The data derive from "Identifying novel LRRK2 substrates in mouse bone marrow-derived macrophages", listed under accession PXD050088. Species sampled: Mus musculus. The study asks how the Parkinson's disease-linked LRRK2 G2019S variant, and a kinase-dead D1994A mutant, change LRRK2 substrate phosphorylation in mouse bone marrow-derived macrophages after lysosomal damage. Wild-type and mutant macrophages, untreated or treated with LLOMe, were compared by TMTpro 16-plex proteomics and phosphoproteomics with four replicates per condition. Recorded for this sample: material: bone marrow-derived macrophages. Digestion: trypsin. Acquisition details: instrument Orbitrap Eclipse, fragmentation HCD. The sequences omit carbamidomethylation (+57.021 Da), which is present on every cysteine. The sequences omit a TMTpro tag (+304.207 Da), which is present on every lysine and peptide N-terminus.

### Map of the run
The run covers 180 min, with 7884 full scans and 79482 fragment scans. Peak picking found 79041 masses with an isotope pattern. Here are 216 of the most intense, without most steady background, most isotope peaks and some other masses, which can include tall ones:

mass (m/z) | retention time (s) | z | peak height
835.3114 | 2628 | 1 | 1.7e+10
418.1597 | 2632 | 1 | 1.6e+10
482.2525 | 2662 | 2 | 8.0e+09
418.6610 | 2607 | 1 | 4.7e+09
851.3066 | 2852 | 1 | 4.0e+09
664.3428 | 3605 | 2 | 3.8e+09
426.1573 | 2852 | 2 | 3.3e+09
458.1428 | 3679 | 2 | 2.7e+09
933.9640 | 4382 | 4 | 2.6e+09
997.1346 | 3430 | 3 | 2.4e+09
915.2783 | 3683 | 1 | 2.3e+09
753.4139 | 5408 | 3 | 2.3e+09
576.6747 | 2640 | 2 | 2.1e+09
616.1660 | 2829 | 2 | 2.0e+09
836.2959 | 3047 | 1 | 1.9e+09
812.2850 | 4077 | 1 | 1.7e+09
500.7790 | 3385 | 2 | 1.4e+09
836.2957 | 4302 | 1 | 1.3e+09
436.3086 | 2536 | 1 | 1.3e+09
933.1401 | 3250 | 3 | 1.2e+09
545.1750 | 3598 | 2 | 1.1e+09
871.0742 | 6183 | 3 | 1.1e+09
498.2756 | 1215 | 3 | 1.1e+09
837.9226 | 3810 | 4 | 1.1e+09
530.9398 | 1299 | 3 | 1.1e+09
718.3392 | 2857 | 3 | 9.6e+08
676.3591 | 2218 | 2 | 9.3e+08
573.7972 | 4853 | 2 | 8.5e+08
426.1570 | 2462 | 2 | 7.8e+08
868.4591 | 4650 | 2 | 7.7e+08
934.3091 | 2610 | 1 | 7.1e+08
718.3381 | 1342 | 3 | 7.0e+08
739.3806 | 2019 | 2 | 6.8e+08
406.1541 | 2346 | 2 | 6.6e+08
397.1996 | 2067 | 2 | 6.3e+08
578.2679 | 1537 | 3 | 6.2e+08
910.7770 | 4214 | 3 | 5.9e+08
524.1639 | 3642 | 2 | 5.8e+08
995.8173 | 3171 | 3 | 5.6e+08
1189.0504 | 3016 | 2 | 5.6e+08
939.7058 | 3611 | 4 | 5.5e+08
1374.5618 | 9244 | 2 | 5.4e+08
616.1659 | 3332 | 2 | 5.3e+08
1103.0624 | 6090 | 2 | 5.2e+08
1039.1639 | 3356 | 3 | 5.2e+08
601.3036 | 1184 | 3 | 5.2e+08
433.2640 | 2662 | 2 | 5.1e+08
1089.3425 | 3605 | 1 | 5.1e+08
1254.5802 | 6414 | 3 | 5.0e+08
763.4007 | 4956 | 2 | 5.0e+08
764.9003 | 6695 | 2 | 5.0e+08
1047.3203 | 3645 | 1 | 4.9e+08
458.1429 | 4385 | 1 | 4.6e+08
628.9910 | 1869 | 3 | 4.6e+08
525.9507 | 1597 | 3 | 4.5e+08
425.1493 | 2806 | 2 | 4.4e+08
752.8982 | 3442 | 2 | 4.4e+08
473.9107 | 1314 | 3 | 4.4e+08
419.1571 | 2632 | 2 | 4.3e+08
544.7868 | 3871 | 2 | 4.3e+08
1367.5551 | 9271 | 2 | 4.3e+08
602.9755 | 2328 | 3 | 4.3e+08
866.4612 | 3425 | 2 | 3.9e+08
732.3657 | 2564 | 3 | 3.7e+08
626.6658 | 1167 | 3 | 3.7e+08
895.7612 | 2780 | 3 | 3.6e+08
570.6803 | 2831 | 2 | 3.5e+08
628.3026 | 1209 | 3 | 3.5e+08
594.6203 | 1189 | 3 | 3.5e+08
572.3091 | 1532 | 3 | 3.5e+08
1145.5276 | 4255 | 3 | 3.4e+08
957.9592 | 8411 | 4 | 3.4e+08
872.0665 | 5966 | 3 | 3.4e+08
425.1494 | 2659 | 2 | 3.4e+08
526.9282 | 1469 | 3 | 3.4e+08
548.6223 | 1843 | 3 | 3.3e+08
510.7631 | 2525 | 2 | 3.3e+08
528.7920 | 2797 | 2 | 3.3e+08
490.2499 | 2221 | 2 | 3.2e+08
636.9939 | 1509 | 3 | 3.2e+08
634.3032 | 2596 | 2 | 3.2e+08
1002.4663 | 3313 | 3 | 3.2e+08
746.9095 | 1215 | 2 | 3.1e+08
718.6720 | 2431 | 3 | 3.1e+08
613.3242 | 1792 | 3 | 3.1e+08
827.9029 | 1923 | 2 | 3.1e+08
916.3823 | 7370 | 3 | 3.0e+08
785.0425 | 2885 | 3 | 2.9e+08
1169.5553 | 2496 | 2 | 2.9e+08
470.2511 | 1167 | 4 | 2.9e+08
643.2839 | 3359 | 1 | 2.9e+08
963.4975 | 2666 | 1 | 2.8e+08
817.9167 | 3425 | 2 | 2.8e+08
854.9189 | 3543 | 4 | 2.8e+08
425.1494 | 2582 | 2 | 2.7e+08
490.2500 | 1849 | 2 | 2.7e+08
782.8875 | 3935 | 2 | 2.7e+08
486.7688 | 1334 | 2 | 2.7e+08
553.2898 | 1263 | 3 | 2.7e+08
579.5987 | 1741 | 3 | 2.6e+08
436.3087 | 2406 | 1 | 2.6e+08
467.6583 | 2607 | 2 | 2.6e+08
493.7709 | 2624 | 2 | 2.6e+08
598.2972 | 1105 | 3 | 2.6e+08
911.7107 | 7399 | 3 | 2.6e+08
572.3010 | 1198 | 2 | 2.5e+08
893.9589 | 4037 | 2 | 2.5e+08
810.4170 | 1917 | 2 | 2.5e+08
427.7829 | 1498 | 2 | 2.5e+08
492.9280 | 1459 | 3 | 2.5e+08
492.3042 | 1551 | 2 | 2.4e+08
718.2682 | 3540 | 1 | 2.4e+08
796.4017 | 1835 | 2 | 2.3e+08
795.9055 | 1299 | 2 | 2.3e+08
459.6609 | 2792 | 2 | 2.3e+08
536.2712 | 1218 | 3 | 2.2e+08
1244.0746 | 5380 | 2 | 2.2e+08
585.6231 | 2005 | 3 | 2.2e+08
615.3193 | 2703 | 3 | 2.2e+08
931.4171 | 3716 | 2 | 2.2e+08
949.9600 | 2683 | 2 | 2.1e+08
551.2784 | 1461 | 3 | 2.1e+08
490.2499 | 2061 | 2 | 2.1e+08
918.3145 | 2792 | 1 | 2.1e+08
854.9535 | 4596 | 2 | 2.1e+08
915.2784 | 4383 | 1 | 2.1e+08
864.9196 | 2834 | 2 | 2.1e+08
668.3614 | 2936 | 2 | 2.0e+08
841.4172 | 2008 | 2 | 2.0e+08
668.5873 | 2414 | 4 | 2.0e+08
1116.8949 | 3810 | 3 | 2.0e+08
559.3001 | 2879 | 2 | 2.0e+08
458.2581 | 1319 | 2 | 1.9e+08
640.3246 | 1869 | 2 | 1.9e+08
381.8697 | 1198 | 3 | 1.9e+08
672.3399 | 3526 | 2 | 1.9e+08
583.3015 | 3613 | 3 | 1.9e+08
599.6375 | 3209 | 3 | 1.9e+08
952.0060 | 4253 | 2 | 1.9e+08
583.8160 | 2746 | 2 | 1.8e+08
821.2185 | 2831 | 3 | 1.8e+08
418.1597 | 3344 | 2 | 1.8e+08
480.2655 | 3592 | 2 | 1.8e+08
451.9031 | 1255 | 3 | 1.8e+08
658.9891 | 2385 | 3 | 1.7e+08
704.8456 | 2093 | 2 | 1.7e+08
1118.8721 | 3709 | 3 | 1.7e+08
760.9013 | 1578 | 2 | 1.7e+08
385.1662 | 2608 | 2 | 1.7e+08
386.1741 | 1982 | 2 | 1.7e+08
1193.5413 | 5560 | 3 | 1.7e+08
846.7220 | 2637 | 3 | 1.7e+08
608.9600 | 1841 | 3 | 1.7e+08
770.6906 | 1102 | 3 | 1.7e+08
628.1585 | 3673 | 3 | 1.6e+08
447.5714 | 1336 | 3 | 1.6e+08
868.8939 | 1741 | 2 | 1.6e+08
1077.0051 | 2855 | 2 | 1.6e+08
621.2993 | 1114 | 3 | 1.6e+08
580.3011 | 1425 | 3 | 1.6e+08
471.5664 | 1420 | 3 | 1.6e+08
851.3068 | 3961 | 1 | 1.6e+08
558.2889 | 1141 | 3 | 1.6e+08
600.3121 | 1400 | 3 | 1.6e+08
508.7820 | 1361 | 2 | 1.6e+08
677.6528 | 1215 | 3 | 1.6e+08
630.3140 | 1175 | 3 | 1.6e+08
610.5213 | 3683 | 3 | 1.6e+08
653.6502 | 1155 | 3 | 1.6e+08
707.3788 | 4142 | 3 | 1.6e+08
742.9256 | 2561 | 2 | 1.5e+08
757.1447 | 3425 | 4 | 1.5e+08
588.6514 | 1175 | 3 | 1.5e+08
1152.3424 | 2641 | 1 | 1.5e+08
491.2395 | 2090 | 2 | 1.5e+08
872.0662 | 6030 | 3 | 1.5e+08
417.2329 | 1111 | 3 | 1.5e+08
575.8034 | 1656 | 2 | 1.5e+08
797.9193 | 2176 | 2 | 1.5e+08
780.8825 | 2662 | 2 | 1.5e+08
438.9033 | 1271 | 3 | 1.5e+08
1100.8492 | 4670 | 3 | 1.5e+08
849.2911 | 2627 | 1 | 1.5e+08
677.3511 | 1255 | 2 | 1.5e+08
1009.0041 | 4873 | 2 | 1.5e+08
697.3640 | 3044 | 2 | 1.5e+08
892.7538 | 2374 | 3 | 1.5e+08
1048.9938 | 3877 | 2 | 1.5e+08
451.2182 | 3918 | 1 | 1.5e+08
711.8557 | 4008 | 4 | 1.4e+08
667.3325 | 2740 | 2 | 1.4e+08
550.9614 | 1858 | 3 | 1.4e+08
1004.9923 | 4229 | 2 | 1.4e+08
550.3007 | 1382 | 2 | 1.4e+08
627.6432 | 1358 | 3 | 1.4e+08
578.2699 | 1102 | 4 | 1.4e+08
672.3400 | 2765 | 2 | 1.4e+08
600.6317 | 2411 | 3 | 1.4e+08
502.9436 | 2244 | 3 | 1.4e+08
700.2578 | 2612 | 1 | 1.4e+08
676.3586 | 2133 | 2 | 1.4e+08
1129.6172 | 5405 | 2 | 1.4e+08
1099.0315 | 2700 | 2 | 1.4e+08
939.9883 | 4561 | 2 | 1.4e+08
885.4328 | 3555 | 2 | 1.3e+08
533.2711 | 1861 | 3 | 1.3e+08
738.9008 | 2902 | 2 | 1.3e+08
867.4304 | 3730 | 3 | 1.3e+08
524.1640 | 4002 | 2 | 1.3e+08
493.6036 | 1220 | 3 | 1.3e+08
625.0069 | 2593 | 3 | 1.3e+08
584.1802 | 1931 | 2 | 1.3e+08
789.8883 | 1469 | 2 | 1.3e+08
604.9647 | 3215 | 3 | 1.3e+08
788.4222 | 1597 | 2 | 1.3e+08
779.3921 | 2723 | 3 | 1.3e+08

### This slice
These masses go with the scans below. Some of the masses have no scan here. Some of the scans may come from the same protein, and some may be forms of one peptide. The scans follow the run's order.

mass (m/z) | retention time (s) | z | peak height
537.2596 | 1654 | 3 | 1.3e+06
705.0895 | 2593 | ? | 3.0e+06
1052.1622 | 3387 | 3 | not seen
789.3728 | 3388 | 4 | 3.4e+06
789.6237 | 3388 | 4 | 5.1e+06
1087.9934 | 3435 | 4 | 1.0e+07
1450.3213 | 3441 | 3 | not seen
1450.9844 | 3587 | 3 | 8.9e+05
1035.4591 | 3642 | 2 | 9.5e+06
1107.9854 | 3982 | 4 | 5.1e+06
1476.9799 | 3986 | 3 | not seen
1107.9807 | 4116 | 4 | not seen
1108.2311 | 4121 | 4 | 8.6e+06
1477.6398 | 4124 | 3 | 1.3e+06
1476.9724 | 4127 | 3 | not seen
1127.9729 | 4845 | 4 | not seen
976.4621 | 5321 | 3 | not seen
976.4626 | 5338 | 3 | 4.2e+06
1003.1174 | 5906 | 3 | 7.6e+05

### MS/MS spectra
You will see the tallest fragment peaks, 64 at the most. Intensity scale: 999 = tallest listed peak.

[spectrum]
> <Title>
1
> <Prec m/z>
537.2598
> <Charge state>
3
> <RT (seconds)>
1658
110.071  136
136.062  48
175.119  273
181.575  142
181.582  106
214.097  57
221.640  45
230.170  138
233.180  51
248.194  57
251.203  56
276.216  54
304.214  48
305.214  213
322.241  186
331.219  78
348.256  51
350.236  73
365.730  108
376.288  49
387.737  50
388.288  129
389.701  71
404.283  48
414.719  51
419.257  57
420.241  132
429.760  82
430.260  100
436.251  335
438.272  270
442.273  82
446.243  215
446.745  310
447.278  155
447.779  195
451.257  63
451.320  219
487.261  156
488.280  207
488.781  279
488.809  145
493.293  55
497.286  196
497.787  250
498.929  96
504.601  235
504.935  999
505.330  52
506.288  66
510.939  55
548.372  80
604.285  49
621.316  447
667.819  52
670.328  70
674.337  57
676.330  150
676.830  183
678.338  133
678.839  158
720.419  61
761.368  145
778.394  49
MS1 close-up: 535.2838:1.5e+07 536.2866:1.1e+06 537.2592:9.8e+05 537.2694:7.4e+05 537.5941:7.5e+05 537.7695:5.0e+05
Labelled peaks: y1 = 175.12 | y2 = 331.22 | b1 = 419.26 | b2 = 506.29 | b3 = 621.32 | y6-H3PO4 = 778.39 | y6-H3PO4(2+) = 389.70 | y7-H3PO4(2+) = 446.24 | b2-H2O = 488.28 | b3-NH3 = 604.29 | parent-H3PO4(3+) = 504.60 | whole tag = 305.21
Candidates:
#1 NSDISQS[Phospho]YRR | about even, 60%
#2 NSDIS[Phospho]QSYRR | less likely, 35%
From: Protein MTSS 1 (Mtss1, Q8R1S4)

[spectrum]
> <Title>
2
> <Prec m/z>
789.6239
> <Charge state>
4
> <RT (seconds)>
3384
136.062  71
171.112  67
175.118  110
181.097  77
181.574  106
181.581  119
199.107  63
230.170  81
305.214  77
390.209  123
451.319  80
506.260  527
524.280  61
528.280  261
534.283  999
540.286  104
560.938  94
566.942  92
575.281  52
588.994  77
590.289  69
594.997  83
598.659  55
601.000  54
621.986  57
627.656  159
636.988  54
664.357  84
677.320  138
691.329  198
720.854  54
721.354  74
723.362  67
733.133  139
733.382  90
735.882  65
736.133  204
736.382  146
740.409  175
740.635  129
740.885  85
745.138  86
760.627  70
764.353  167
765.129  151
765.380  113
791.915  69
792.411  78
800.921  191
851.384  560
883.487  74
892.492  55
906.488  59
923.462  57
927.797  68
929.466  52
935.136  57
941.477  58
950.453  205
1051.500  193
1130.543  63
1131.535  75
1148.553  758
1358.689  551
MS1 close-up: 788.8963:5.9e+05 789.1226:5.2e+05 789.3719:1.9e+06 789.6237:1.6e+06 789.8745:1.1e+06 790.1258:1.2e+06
Labelled peaks: y1 = 175.12 | y3 = 390.21 | y5 = 590.29 | y6 = 677.32 | y7 = 764.35 | y8 = 851.38 | y9 = 950.45 | y10 = 1051.50 | y11 = 1148.55 | y13 = 1358.69 | b9(2+) = 721.35 | y11-H2O = 1130.54 | y11-NH3 = 1131.54 | whole tag = 305.21
Candidates:
#1 LREQGT[Phospho]ESRSST[Phospho]PLPTVSSSAENTR picked at isotope +1 | less likely, 25%
#2 LREQGTES[Phospho]RSST[Phospho]PLPTVSSSAENTR picked at isotope +1 | less likely, 20%
#3 LREQGT[Phospho]ESRSS[Phospho]TPLPTVSSSAENTR picked at isotope +1 | less likely, 10%
#4 LREQGTESRS[Phospho]ST[Phospho]PLPTVSSSAENTR picked at isotope +1 | less likely, 10%
#5 another sequence or form | less likely, 35%
From: Lamina-associated polypeptide 2, isoforms beta/delta/epsilon/gamma (Tmpo, Q61029), if the peptide is right

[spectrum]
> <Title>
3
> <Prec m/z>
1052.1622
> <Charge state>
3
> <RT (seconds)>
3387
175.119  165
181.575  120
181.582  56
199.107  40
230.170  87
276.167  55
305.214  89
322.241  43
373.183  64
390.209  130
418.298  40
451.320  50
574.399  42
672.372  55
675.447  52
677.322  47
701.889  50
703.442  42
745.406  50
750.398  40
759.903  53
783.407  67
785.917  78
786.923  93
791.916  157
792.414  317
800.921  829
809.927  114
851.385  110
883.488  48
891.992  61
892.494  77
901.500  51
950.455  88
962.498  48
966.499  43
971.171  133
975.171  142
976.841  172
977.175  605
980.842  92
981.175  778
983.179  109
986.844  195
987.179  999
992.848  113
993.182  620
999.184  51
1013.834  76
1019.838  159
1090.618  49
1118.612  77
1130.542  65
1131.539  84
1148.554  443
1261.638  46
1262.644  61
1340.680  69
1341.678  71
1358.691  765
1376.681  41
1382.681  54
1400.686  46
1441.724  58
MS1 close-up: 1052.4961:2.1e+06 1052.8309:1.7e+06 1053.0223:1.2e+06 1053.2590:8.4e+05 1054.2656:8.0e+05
Labelled peaks: y1 = 175.12 | y2 = 276.17 | y3 = 390.21 | y6 = 677.32 | y8 = 851.39 | y9 = 950.46 | y11 = 1148.55 | y12 = 1261.64 | y13 = 1358.69 | b1 = 418.30 | b2 = 574.40 | b3 = 703.44 | b7 = 1118.61 | b9 = 1441.72 | y3-NH3 = 373.18 | y11-H2O = 1130.54 | y13-H2O = 1340.68 | b9-H3PO4(2+) = 672.37 | a3 = 675.45 | a7 = 1090.62 | whole tag = 305.21 | y11-H2O 13C = 1131.54 | y12 13C = 1262.64 | y13-H2O 13C = 1341.68
Candidates:
#1 LREQGTES[Phospho]RSST[Phospho]PLPTVSSSAENTR | less likely, 35%
#2 LREQGTESRSS[Phospho]T[Phospho]PLPTVSSSAENTR | less likely, 30%
#3 LREQGTESRS[Phospho]ST[Phospho]PLPTVSSSAENTR | less likely, 15%
#4 LREQGTES[Phospho]RSS[Phospho]TPLPTVSSSAENTR | less likely, 5%
#5 another sequence or form | less likely, 15%
From: Lamina-associated polypeptide 2, isoforms beta/delta/epsilon/gamma (Tmpo, Q61029)

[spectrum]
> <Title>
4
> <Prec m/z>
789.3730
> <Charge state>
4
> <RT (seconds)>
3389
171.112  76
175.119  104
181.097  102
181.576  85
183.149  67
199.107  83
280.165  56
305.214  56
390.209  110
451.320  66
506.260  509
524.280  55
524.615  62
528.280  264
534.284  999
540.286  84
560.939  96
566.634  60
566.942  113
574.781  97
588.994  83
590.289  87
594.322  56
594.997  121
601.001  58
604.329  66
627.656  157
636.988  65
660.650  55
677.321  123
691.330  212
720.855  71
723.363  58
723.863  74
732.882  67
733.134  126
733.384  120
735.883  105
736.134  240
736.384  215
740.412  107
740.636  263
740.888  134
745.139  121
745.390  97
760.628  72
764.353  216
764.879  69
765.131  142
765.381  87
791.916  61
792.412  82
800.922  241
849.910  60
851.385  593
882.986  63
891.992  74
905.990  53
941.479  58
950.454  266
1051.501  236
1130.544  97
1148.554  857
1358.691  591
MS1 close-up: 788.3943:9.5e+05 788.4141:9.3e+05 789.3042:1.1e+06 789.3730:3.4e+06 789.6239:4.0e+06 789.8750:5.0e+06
Labelled peaks: y1 = 175.12 | y3 = 390.21 | y5 = 590.29 | y6 = 677.32 | y7 = 764.35 | y8 = 851.39 | y9 = 950.45 | y10 = 1051.50 | y11 = 1148.55 | y11(2+) = 574.78 | y13 = 1358.69 | b10(2+) = 764.88 | y11-H2O = 1130.54 | b8-H3PO4(2+) = 594.32 | b12-H3PO4(2+) = 849.91 | whole tag = 305.21 | b10(2+) 13C = 765.38
Candidates:
#1 LREQGTES[Phospho]RSST[Phospho]PLPTVSSSAENTR | less likely, 35%
#2 LREQGT[Phospho]ESRSST[Phospho]PLPTVSSSAENTR | less likely, 25%
#3 LREQGTES[Phospho]RSS[Phospho]TPLPTVSSSAENTR | less likely, 15%
#4 LREQGT[Phospho]ESRSS[Phospho]TPLPTVSSSAENTR | less likely, 10%
#5 another sequence or form | less likely, 15%
From: Lamina-associated polypeptide 2, isoforms beta/delta/epsilon/gamma (Tmpo, Q61029), if the peptide is right

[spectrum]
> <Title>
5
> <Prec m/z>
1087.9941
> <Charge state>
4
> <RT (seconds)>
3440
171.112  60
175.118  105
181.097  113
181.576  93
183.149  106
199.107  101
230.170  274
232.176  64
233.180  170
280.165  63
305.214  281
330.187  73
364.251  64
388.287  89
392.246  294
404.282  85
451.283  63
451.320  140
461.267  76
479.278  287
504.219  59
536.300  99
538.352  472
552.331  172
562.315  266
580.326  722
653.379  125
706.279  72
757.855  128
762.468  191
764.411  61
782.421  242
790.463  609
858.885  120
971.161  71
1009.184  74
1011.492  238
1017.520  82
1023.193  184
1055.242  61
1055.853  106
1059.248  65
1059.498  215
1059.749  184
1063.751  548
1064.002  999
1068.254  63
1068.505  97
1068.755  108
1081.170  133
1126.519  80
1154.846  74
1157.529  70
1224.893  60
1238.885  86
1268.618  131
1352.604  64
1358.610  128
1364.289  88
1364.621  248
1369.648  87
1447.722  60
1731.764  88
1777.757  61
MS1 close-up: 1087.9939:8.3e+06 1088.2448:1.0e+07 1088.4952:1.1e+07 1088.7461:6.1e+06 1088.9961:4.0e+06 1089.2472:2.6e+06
Labelled peaks: y1 = 451.32 | y2 = 538.35 | y3 = 653.38 | y4 = 782.42 | y6 = 1011.49 | y7 = 1126.52 | b1 = 392.25 | b2 = 479.28 | b3 = 580.33 | b5 = 790.46 | y4-H2O = 764.41 | y9-H3PO4 = 1358.61 | y10-H3PO4(2+) = 757.86 | y12-H3PO4(2+) = 858.89 | b2-H2O = 461.27 | b3-H2O = 562.32 | a1 = 364.25 | a2 = 451.28 | a3 = 552.33 | a5 = 762.47 | int TP-CO = 171.11 | int TP-H2O = 181.10 | int TP = 199.11 | whole tag = 305.21
Candidates:
#1 SSTPLPTVSSSAENTRQNGSNDSDRYS[Phospho]DNDEDSK | more likely than not, 65%
#2 SSTPLPTVSSSAENTRQNGSNDS[Phospho]DRYSDNDEDSK | less likely, 10%
#3 another sequence or form | less likely, 25%
From: Lamina-associated polypeptide 2, isoforms beta/delta/epsilon/gamma (Tmpo, Q61029), if the peptide is right

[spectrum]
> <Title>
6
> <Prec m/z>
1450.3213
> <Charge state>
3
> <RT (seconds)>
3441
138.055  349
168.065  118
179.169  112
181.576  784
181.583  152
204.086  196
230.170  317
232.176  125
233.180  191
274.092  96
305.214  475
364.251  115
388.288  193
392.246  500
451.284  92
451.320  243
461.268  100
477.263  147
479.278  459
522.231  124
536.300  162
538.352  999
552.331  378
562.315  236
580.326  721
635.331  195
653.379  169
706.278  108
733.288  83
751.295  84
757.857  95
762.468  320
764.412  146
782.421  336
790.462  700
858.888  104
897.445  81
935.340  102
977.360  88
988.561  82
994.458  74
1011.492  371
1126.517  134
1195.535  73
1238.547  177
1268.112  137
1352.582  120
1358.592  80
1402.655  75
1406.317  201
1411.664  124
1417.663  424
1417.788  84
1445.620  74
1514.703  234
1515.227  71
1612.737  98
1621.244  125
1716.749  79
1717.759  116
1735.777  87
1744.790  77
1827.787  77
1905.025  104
Labelled peaks: y1 = 451.32 | y2 = 538.35 | y3 = 653.38 | y4 = 782.42 | y5 = 897.45 | y6 = 1011.49 | y7 = 1126.52 | b1 = 392.25 | b2 = 479.28 | b3 = 580.33 | b5 = 790.46 | b7 = 988.56 | b22(2+) = 1268.11 | y4-H2O = 764.41 | y6-NH3 = 994.46 | y8-H3PO4 = 1195.54 | y9-H3PO4 = 1358.59 | y10-H3PO4 = 1514.70 | y10-H3PO4(2+) = 757.86 | y12-H3PO4 = 1716.75 | y12-H3PO4(2+) = 858.89 | y30-H2O(2+) = 1827.79 | b2-H2O = 461.27 | b3-H2O = 562.32 | b29-H2O(2+) = 1717.76 | a1 = 364.25 | a2 = 451.28 | a3 = 552.33 | a5 = 762.47 | parent-H3PO4(3+) = 1417.66 | int SDRY = 522.23 | whole tag = 305.21
Candidates:
#1 SSTPLPTVSSSAENTRQNGSNDSDRYS[Phospho]DNDEDSK | highly likely, 90%
From: Lamina-associated polypeptide 2, isoforms beta/delta/epsilon/gamma (Tmpo, Q61029)

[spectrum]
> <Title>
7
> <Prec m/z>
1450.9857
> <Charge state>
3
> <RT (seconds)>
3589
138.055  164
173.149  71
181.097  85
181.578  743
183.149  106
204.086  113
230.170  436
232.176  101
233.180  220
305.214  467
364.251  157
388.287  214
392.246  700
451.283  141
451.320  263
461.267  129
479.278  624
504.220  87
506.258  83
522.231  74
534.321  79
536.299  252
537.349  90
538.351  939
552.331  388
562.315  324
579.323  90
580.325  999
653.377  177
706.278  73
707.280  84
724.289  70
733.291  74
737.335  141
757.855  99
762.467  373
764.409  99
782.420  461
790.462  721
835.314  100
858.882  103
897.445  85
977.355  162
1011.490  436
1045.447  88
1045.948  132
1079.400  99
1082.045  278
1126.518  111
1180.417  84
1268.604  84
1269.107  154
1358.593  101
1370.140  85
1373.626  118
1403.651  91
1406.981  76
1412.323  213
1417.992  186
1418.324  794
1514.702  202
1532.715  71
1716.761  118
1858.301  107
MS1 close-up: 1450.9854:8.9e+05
Labelled peaks: y1 = 451.32 | y2 = 538.35 | y3 = 653.38 | y4 = 782.42 | y5 = 897.45 | y6 = 1011.49 | y7 = 1126.52 | b1 = 392.25 | b2 = 479.28 | b3 = 580.33 | b5 = 790.46 | y4-H2O = 764.41 | y9-H3PO4 = 1358.59 | y10-H3PO4 = 1514.70 | y10-H3PO4(2+) = 757.86 | y12-H3PO4 = 1716.76 | y12-H3PO4(2+) = 858.88 | y16-H3PO4(2+) = 1045.45 | b2-H2O = 461.27 | b3-H2O = 562.32 | a1 = 364.25 | a2 = 451.28 | a3 = 552.33 | a5 = 762.47 | int SDRY = 522.23 | whole tag = 305.21 | y16-H3PO4(2+) 13C = 1045.95
Candidates:
#1 SSTPLPTVSSSAENTRQNGSNDSDRYS[Phospho]DNDEDSK picked at isotope +2 | more likely than not, 80%
#2 SSTPLPTVSSSAENTRQNGSNDS[Phospho]DRYSDNDEDSK picked at isotope +2 | less likely, 5%
#3 another sequence or form | less likely, 15%
From: Lamina-associated polypeptide 2, isoforms beta/delta/epsilon/gamma (Tmpo, Q61029)

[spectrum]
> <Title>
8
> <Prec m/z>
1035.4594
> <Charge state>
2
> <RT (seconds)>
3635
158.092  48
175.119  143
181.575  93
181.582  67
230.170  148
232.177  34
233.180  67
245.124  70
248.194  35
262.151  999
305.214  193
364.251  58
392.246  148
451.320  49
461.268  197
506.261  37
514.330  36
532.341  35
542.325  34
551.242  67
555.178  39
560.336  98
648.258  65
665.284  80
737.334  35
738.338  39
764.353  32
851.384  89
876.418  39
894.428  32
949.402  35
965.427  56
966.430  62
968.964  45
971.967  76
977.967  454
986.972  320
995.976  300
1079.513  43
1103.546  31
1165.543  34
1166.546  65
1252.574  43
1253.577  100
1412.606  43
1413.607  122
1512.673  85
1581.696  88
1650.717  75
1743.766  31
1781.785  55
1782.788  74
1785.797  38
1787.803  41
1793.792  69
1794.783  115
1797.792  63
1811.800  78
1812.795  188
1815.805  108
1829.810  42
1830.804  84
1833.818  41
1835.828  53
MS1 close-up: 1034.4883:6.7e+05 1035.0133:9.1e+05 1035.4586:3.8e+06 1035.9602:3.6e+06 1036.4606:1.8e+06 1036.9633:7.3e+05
Labelled peaks: y1 = 175.12 | y2 = 262.15 | y5 = 551.24 | y6 = 665.28 | y7 = 764.35 | y8 = 851.38 | y9 = 965.43 | y11 = 1165.54 | y12 = 1252.57 | y13 = 1412.61 | b1 = 392.25 | y1-NH3 = 158.09 | y2-NH3 = 245.12 | y6-NH3 = 648.26 | b2-H3PO4 = 461.27 | b3-H3PO4 = 560.34 | b6-H3PO4 = 894.43 | a1 = 364.25 | whole tag = 305.21 | y9 13C = 966.43
Candidates:
#1 SS[Phospho]VCSSLNSVNSSDSR | almost certain, 98%
From: Protein MTSS 1 (Mtss1, Q8R1S4)

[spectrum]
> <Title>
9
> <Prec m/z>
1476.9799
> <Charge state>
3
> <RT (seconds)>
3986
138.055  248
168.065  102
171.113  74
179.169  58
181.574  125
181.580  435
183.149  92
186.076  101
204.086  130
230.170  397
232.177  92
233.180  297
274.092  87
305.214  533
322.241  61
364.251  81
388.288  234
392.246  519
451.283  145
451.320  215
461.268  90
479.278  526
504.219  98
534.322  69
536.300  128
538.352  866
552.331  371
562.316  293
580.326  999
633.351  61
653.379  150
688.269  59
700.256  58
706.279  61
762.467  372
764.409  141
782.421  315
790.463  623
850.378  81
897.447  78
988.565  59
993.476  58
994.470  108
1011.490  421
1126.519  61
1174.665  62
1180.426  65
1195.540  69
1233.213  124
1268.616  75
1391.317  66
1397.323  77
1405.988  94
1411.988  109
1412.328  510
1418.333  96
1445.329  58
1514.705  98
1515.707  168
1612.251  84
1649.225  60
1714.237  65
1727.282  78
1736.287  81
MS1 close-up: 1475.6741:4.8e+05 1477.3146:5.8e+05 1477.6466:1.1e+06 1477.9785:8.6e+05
Labelled peaks: y1 = 451.32 | y2 = 538.35 | y3 = 653.38 | y4 = 782.42 | y5 = 897.45 | y6 = 1011.49 | y7 = 1126.52 | b1 = 392.25 | b2 = 479.28 | b3 = 580.33 | b5 = 790.46 | b7 = 988.57 | b9 = 1174.67 | y4-H2O = 764.41 | y6-H2O = 993.48 | y6-NH3 = 994.47 | y8-H3PO4 = 1195.54 | y10-H3PO4 = 1514.71 | b2-H2O = 461.27 | b3-H2O = 562.32 | a1 = 364.25 | a2 = 451.28 | a3 = 552.33 | a5 = 762.47 | whole tag = 305.21 | y10-H3PO4 13C = 1515.71
Candidates:
#1 SSTPLPTVSS[Phospho]SAENTRQNGSNDSDRYS[Phospho]DNDEDSK | less likely, 20%
#2 SSTPLPTVSSS[Phospho]AENTRQNGSNDSDRYS[Phospho]DNDEDSK | less likely, 20%
#3 SSTPLPTVSSSAENTRQNGSNDS[Phospho]DRYS[Phospho]DNDEDSK | less likely, 10%
#4 SSTPLPTVSSSAENTRQNGS[Phospho]NDSDRYS[Phospho]DNDEDSK | less likely, 5%
#5 another sequence or form | about even, 45%
From: Lamina-associated polypeptide 2, isoforms beta/delta/epsilon/gamma (Tmpo, Q61029), if the peptide is right

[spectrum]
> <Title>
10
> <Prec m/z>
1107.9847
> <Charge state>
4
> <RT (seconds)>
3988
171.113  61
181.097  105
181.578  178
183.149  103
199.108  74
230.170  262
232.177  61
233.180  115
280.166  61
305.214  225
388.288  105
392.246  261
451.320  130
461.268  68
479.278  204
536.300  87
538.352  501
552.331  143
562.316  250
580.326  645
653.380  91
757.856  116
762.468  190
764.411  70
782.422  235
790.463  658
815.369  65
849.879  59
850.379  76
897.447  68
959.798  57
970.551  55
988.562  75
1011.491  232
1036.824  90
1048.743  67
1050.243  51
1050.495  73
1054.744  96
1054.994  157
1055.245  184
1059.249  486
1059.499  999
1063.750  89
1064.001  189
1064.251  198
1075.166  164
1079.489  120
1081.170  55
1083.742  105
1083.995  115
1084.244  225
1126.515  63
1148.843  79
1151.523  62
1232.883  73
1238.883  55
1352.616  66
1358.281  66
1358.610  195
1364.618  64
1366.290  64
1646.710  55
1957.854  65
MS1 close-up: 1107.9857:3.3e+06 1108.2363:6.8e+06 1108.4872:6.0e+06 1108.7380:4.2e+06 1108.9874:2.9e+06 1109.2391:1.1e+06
Labelled peaks: y1 = 451.32 | y2 = 538.35 | y3 = 653.38 | y4 = 782.42 | y5 = 897.45 | y6 = 1011.49 | y7 = 1126.52 | b1 = 392.25 | b2 = 479.28 | b3 = 580.33 | b5 = 790.46 | b7 = 988.56 | y4-H2O = 764.41 | y9-H3PO4 = 1358.61 | y10-H3PO4(2+) = 757.86 | y11-H3PO4(2+) = 815.37 | b2-H2O = 461.27 | b3-H2O = 562.32 | b7-H2O = 970.55 | a3 = 552.33 | a5 = 762.47 | int TP-CO = 171.11 | int TP-H2O = 181.10 | int TP = 199.11 | whole tag = 305.21
Candidates:
#1 SSTPLPTVS[Phospho]SSAENTRQNGSNDSDRYS[Phospho]DNDEDSK | less likely, 20%
#2 SSTPLPTVSSSAENTRQNGSNDS[Phospho]DRYS[Phospho]DNDEDSK | less likely, 15%
#3 SSTPLPTVSS[Phospho]SAENTRQNGSNDSDRYS[Phospho]DNDEDSK | less likely, 10%
#4 SSTPLPTVSSS[Phospho]AENTRQNGSNDSDRYS[Phospho]DNDEDSK | less likely, 10%
#5 another sequence or form | about even, 45%
From: Lamina-associated polypeptide 2, isoforms beta/delta/epsilon/gamma (Tmpo, Q61029), if the peptide is right

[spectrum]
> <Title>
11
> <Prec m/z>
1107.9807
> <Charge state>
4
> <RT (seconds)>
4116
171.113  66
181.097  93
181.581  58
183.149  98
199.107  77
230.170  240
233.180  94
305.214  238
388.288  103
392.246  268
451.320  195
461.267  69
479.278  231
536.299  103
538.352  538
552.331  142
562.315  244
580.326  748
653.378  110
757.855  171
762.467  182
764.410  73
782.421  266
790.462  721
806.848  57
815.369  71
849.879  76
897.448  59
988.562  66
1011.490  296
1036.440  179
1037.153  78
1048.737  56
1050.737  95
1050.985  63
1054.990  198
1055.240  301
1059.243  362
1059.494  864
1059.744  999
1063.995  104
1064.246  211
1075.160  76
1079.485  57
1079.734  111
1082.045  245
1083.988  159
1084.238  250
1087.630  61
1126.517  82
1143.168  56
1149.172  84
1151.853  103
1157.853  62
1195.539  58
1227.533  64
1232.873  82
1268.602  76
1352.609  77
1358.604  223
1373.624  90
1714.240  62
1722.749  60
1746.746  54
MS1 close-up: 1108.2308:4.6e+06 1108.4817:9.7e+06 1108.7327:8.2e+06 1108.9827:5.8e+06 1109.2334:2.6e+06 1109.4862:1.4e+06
Labelled peaks: y1 = 451.32 | y2 = 538.35 | y3 = 653.38 | y4 = 782.42 | y5 = 897.45 | y6 = 1011.49 | y7 = 1126.52 | y10(2+) = 806.85 | b1 = 392.25 | b2 = 479.28 | b3 = 580.33 | b5 = 790.46 | b7 = 988.56 | b8 = 1087.63 | y4-H2O = 764.41 | y8-H3PO4 = 1195.54 | y9-H3PO4 = 1358.60 | y10-H3PO4(2+) = 757.86 | y11-H3PO4(2+) = 815.37 | b2-H2O = 461.27 | b3-H2O = 562.32 | a3 = 552.33 | a5 = 762.47 | int TP-CO = 171.11 | int TP-H2O = 181.10 | int TP = 199.11 | whole tag = 305.21
Candidates:
#1 SSTPLPTVS[Phospho]SSAENTRQNGSNDSDRYS[Phospho]DNDEDSK | less likely, 25%
#2 SSTPLPTVSS[Phospho]SAENTRQNGSNDSDRYS[Phospho]DNDEDSK | less likely, 20%
#3 SSTPLPTVSSS[Phospho]AENTRQNGSNDSDRYS[Phospho]DNDEDSK | less likely, 15%
#4 SSTPLPTVSSSAENTRQNGSNDS[Phospho]DRYS[Phospho]DNDEDSK | less likely, 15%
#5 another sequence or form | less likely, 25%
From: Lamina-associated polypeptide 2, isoforms beta/delta/epsilon/gamma (Tmpo, Q61029), if the peptide is right

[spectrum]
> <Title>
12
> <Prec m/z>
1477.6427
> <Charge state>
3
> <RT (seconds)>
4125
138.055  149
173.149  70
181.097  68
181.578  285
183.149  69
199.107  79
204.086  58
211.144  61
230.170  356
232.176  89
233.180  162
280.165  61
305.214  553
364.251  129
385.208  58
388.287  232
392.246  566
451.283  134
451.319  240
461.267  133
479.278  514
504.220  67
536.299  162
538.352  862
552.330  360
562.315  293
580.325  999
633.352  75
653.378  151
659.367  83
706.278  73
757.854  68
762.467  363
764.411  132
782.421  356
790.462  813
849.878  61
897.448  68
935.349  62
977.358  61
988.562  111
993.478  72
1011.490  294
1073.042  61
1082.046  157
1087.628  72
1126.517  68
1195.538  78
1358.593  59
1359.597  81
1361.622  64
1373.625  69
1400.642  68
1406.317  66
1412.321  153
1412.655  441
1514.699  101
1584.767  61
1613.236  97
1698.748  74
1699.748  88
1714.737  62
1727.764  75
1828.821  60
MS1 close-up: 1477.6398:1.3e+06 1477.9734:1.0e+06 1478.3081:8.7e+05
Labelled peaks: y1 = 451.32 | y2 = 538.35 | y3 = 653.38 | y4 = 782.42 | y5 = 897.45 | y6 = 1011.49 | y7 = 1126.52 | b1 = 392.25 | b2 = 479.28 | b3 = 580.33 | b5 = 790.46 | b7 = 988.56 | b8 = 1087.63 | y4-H2O = 764.41 | y6-H2O = 993.48 | y8-H3PO4 = 1195.54 | y9-H3PO4 = 1358.59 | y10-H3PO4 = 1514.70 | y10-H3PO4(2+) = 757.85 | b2-H2O = 461.27 | b3-H2O = 562.32 | b4-H2O = 659.37 | a1 = 364.25 | a2 = 451.28 | a3 = 552.33 | a5 = 762.47 | int TP-H2O = 181.10 | int PL-CO = 183.15 | int TP = 199.11 | int PL = 211.14 | whole tag = 305.21 | y9-H3PO4 13C = 1359.60
Candidates:
#1 SSTPLPTVS[Phospho]SSAENTRQNGSNDSDRYS[Phospho]DNDEDSK picked at isotope +2 | less likely, 30%
#2 SSTPLPTVSS[Phospho]SAENTRQNGSNDSDRYS[Phospho]DNDEDSK picked at isotope +2 | less likely, 20%
#3 SSTPLPTVSSS[Phospho]AENTRQNGSNDSDRYS[Phospho]DNDEDSK picked at isotope +2 | less likely, 15%
#4 SSTPLPTVSSSAENTRQNGS[Phospho]NDSDRYS[Phospho]DNDEDSK picked at isotope +2 | less likely, 5%
#5 another sequence or form | less likely, 30%
From: Lamina-associated polypeptide 2, isoforms beta/delta/epsilon/gamma (Tmpo, Q61029), if the peptide is right

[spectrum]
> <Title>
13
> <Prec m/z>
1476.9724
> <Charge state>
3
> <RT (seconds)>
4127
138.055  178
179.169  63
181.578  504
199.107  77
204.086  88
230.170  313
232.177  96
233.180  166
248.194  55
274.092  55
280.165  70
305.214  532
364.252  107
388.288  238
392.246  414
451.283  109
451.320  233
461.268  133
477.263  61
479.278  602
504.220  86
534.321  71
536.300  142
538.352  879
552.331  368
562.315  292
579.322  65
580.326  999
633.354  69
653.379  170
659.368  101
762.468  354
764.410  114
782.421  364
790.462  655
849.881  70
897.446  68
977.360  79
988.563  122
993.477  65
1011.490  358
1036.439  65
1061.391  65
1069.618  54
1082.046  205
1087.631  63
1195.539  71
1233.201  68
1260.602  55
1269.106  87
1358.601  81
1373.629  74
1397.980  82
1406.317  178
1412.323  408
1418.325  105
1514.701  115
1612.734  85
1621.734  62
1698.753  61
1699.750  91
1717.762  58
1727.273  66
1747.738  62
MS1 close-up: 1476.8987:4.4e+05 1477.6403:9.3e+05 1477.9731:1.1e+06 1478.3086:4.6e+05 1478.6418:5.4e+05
Labelled peaks: y1 = 451.32 | y2 = 538.35 | y3 = 653.38 | y4 = 782.42 | y5 = 897.45 | y6 = 1011.49 | b1 = 392.25 | b2 = 479.28 | b3 = 580.33 | b5 = 790.46 | b7 = 988.56 | b8 = 1087.63 | y4-H2O = 764.41 | y6-H2O = 993.48 | y8-H3PO4 = 1195.54 | y9-H3PO4 = 1358.60 | y10-H3PO4 = 1514.70 | b2-H2O = 461.27 | b3-H2O = 562.32 | b4-H2O = 659.37 | b8-H2O = 1069.62 | b29-H3PO4(2+) = 1717.76 | a1 = 364.25 | a2 = 451.28 | a3 = 552.33 | a5 = 762.47 | int TP = 199.11 | whole tag = 305.21
Candidates:
#1 SSTPLPTVS[Phospho]SSAENTRQNGSNDSDRYS[Phospho]DNDEDSK | less likely, 25%
#2 SSTPLPTVSS[Phospho]SAENTRQNGSNDSDRYS[Phospho]DNDEDSK | less likely, 20%
#3 SSTPLPTVSSS[Phospho]AENTRQNGSNDSDRYS[Phospho]DNDEDSK | less likely, 10%
#4 SSTPLPTVSSSAENTRQNGSNDS[Phospho]DRYS[Phospho]DNDEDSK | less likely, 5%
#5 another sequence or form | about even, 40%
From: Lamina-associated polypeptide 2, isoforms beta/delta/epsilon/gamma (Tmpo, Q61029), if the peptide is right

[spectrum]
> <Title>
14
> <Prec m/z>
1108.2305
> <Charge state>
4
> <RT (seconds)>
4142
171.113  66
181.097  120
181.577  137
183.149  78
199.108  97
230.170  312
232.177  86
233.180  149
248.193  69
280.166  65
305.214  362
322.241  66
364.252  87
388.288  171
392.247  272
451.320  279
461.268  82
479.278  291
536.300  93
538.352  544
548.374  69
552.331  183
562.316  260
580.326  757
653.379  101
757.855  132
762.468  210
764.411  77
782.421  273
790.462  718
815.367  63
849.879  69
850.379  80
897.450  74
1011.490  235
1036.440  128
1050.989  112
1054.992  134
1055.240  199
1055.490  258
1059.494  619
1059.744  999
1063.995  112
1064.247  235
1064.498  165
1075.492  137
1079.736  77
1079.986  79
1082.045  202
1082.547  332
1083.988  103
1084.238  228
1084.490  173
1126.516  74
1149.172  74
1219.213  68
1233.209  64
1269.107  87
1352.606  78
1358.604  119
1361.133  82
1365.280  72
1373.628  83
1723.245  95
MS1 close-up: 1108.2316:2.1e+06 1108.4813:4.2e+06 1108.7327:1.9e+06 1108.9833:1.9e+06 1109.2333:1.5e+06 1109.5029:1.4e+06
Labelled peaks: y1 = 451.32 | y2 = 538.35 | y3 = 653.38 | y4 = 782.42 | y5 = 897.45 | y6 = 1011.49 | y7 = 1126.52 | b1 = 392.25 | b2 = 479.28 | b3 = 580.33 | b5 = 790.46 | y4-H2O = 764.41 | y9-H3PO4 = 1358.60 | y10-H3PO4(2+) = 757.86 | y11-H3PO4(2+) = 815.37 | b2-H2O = 461.27 | b3-H2O = 562.32 | a1 = 364.25 | a3 = 552.33 | a5 = 762.47 | int TP-CO = 171.11 | int TP-H2O = 181.10 | int TP = 199.11 | whole tag = 305.21
Candidates:
#1 SSTPLPT[Phospho]VSSSAENTRQNGSNDSDRYS[Phospho]DNDEDSK picked at isotope +1 | less likely, 20%
#2 SSTPLPTVS[Phospho]SSAENTRQNGSNDSDRYS[Phospho]DNDEDSK picked at isotope +1 | less likely, 10%
#3 SSTPLPTVS[Phospho]SSAENTRQN[Deamidated]GSNDSDRY[Phospho]SDNDEDSK | less likely, 10%
#4 SSTPLPTVSS[Phospho]SAENTRQNGSNDSDRYS[Phospho]DNDEDSK picked at isotope +1 | less likely, 10%
#5 another sequence or form | about even, 50%
From: Lamina-associated polypeptide 2, isoforms beta/delta/epsilon/gamma (Tmpo, Q61029), if the peptide is right

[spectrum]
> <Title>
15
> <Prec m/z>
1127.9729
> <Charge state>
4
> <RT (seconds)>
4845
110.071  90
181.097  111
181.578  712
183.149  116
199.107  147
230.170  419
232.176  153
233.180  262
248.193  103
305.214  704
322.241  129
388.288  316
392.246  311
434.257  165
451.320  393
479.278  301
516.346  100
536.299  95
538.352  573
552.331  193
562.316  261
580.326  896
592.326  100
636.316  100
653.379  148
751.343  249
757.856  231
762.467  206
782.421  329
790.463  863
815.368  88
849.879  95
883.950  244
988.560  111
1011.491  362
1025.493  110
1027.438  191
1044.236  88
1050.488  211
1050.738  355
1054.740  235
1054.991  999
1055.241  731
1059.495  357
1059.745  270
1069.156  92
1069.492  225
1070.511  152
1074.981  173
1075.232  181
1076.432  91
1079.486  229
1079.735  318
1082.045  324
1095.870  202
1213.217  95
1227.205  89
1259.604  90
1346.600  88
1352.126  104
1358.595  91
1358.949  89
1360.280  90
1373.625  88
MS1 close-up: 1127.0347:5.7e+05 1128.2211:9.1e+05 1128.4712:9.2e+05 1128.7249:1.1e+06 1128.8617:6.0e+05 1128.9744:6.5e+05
Labelled peaks: y1 = 451.32 | y2 = 538.35 | y3 = 653.38 | y4 = 782.42 | y6 = 1011.49 | b1 = 392.25 | b2 = 479.28 | b3 = 580.33 | b5 = 790.46 | b7 = 988.56 | y9-H3PO4 = 1358.60 | y10-H3PO4(2+) = 757.86 | y11-H3PO4(2+) = 815.37 | b3-H2O = 562.32 | a3 = 552.33 | a5 = 762.47 | whole tag = 305.21
Candidates:
#1 SSTPLPTVS[Phospho]SSAENTRQNGS[Phospho]NDSDRYS[Phospho]DNDEDSK | less likely, 30%
#2 SSTPLPTVSS[Phospho]SAENTRQNGS[Phospho]NDSDRYS[Phospho]DNDEDSK | less likely, 15%
#3 SSTPLPTVSSS[Phospho]AENTRQNGS[Phospho]NDSDRYS[Phospho]DNDEDSK | less likely, 15%
#4 SSTPLPTVSSSAENTRQNGS[Phospho]NDS[Phospho]DRYS[Phospho]DNDEDSK | less likely, 15%
#5 another sequence or form | less likely, 25%
From: Lamina-associated polypeptide 2, isoforms beta/delta/epsilon/gamma (Tmpo, Q61029), if the peptide is right

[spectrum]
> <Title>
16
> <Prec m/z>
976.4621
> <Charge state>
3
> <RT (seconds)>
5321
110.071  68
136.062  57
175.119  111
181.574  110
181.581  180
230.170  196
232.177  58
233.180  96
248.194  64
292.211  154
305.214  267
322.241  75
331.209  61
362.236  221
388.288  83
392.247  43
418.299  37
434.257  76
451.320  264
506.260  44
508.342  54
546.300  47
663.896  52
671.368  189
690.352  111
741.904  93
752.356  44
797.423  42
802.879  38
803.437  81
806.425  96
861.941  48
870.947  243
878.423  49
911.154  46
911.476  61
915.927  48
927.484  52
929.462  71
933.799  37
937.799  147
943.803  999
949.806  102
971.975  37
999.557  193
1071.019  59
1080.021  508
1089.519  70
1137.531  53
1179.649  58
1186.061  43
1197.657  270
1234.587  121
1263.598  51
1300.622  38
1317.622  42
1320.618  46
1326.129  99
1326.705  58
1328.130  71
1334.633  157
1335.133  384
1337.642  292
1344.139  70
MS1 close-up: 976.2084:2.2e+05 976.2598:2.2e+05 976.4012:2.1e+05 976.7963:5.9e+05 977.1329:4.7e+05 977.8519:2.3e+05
Labelled peaks: y1 = 175.12 | y3 = 331.21 | y6 = 546.30 | y8 = 690.35 | y9 = 803.44 | y11 = 999.56 | y13 = 1197.66 | y14 = 1326.71 | y15(2+) = 741.90 | y16(2+) = 806.43 | y17(2+) = 870.95 | y19(2+) = 971.98 | b1 = 362.24 | b4 = 671.37 | y13-H2O = 1179.65 | y16-H2O(2+) = 797.42 | y17-H2O(2+) = 861.94 | y21-H3PO4(2+) = 1080.02 | y22-H3PO4(2+) = 1137.53 | y23-H3PO4(2+) = 1186.06 | y24-H3PO4(2+) = 1234.59 | b8-H3PO4 = 1089.52 | b11-H3PO4(2+) = 752.36 | b14-H3PO4(2+) = 915.93 | parent-H3PO4(3+) = 943.80 | whole tag = 305.21
Candidates:
#1 GPPDFS[Phospho]SDEEREPTPVLGSGASVGR | highly likely, 90%
#2 GPPDFSS[Phospho]DEEREPTPVLGSGASVGR | less likely, 5%
From: Lamina-associated polypeptide 2, isoforms beta/delta/epsilon/gamma (Tmpo, Q61029)

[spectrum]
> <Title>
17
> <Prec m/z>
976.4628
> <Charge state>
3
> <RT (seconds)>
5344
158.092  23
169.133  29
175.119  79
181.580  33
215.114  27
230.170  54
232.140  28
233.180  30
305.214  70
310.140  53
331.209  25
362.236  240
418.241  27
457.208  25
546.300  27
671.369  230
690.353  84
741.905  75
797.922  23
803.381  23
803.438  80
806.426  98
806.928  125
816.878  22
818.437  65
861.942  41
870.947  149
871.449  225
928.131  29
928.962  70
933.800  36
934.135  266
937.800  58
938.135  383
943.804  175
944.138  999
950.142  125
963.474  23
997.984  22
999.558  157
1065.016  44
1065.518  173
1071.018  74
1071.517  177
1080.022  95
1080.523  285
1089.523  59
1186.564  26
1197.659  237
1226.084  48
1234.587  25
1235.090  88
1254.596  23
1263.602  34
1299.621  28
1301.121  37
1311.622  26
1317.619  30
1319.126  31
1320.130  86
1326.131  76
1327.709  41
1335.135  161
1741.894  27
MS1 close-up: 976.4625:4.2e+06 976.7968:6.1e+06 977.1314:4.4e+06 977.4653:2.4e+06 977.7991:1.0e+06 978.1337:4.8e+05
The same precursor as scan 16 and at about the same time. Recurring here: scan 16's y6, y8, y9, y11, y13, y15(2+), y16(2+) and y17(2+).
Labelled peaks: y1 = 175.12 | y2 = 232.14 | y3 = 331.21 | y4 = 418.24 | y6 = 546.30 | y8 = 690.35 | y9 = 803.44 | y11 = 999.56 | y13 = 1197.66 | y15(2+) = 741.91 | y16(2+) = 806.43 | y17(2+) = 870.95 | b1 = 362.24 | b4 = 671.37 | b5 = 818.44 | y1-NH3 = 158.09 | y2-NH3 = 215.11 | y17-H2O(2+) = 861.94 | y21-H3PO4(2+) = 1080.02 | y24-H3PO4(2+) = 1234.59 | b8-H3PO4 = 1089.52 | b12-H3PO4(2+) = 816.88 | parent-H3PO4(3+) = 943.80 | int PPD = 310.14 | int PPDF = 457.21 | whole tag = 305.21 | y16(2+) 13C = 806.93 | y17(2+) 13C = 871.45
Candidates:
#1 GPPDFS[Phospho]SDEEREPTPVLGSGASVGR | about even, 50%
#2 GPPDFSS[Phospho]DEEREPTPVLGSGASVGR | about even, 45%
From: Lamina-associated polypeptide 2, isoforms beta/delta/epsilon/gamma (Tmpo, Q61029)

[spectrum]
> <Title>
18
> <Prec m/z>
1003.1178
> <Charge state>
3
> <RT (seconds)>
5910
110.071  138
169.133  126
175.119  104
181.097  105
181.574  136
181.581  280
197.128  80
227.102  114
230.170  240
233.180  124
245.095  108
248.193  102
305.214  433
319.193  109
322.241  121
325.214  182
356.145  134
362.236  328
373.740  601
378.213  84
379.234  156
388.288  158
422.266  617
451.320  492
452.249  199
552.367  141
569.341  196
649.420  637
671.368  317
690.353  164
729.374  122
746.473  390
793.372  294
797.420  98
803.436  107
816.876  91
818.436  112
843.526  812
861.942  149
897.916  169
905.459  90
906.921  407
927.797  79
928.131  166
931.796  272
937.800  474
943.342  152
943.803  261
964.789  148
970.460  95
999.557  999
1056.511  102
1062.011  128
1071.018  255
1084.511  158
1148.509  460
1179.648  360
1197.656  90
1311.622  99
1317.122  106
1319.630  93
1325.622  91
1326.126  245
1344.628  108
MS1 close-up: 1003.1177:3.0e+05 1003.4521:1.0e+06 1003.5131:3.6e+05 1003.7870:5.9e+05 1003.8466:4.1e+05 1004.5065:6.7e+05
Relative to scan 16, the neutral mass is about 79.97 Da heavier. Shared peaks include scan 16's b1, b4, y1, y8, y9 and y11.
Labelled peaks: y1 = 175.12 | y8 = 690.35 | y9 = 803.44 | y11 = 999.56 | b1 = 362.24 | b4 = 671.37 | b5 = 818.44 | y13-H3PO4 = 1179.65 | y16-H3PO4(2+) = 797.42 | y17-H3PO4(2+) = 861.94 | b12-H3PO4(2+) = 816.88 | parent-H3PO4(3+) = 970.46 | whole tag = 305.21
Candidates:
#1 GPPDFSS[Phospho]DEEREPT[Phospho]PVLGSGASVGR | more likely than not, 65%
#2 GPPDFS[Phospho]SDEEREPT[Phospho]PVLGSGASVGR | less likely, 25%
From: Lamina-associated polypeptide 2, isoforms beta/delta/epsilon/gamma (Tmpo, Q61029)

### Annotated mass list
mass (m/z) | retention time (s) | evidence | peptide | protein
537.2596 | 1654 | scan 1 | NSDISQS[Phospho]YRR (site uncertain) | Mtss1
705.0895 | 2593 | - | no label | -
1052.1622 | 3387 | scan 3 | LREQGTES[Phospho]RSST[Phospho]PLPTVSSSAENTR (site uncertain) | Tmpo
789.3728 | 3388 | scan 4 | LREQGTES[Phospho]RSST[Phospho]PLPTVSSSAENTR (only a guess) | Tmpo, if the peptide is right
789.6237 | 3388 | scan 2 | LREQGT[Phospho]ESRSST[Phospho]PLPTVSSSAENTR picked at isotope +1 (only a guess) | Tmpo, if the peptide is right
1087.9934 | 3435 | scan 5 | SSTPLPTVSSSAENTRQNGSNDSDRYS[Phospho]DNDEDSK (uncertain) | Tmpo, if the peptide is right
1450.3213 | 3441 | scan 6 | SSTPLPTVSSSAENTRQNGSNDSDRYS[Phospho]DNDEDSK | Tmpo
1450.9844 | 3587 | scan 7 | SSTPLPTVSSSAENTRQNGSNDSDRYS[Phospho]DNDEDSK picked at isotope +2 (site uncertain) | Tmpo
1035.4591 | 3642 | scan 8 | SS[Phospho]VCSSLNSVNSSDSR | Mtss1
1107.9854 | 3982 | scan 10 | SSTPLPTVS[Phospho]SSAENTRQNGSNDSDRYS[Phospho]DNDEDSK (only a guess) | Tmpo, if the peptide is right
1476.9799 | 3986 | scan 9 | SSTPLPTVSS[Phospho]SAENTRQNGSNDSDRYS[Phospho]DNDEDSK (only a guess) | Tmpo, if the peptide is right
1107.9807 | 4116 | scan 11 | SSTPLPTVS[Phospho]SSAENTRQNGSNDSDRYS[Phospho]DNDEDSK (only a guess) | Tmpo, if the peptide is right
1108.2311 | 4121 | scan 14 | SSTPLPT[Phospho]VSSSAENTRQNGSNDSDRYS[Phospho]DNDEDSK picked at isotope +1 (only a guess) | Tmpo, if the peptide is right
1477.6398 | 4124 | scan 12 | SSTPLPTVS[Phospho]SSAENTRQNGSNDSDRYS[Phospho]DNDEDSK picked at isotope +2 (only a guess) | Tmpo, if the peptide is right
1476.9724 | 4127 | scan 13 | SSTPLPTVS[Phospho]SSAENTRQNGSNDSDRYS[Phospho]DNDEDSK (only a guess) | Tmpo, if the peptide is right
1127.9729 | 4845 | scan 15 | SSTPLPTVS[Phospho]SSAENTRQNGS[Phospho]NDSDRYS[Phospho]DNDEDSK (only a guess) | Tmpo, if the peptide is right
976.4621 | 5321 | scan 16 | GPPDFS[Phospho]SDEEREPTPVLGSGASVGR (site uncertain) | Tmpo
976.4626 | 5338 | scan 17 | GPPDFS[Phospho]SDEEREPTPVLGSGASVGR (site uncertain) | Tmpo
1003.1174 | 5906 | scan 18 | GPPDFSS[Phospho]DEEREPT[Phospho]PVLGSGASVGR (site uncertain) | Tmpo

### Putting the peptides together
- Scans 1 and 8: 2 peptides of Protein MTSS 1 (Mtss1, Q8R1S4). These scans cover residues 275-290 and 555-564 of its 759 residues.
- Scans 3, 6, 7, 16, 17 and 18: 3 peptides of Lamina-associated polypeptide 2, isoforms beta/delta/epsilon/gamma (Tmpo, Q61029). These scans cover residues 61-85 and 148-190 of its 452 residues. Scans 2, 4, 5, 9, 10, 11, 12, 13, 14 and 15 may belong here too.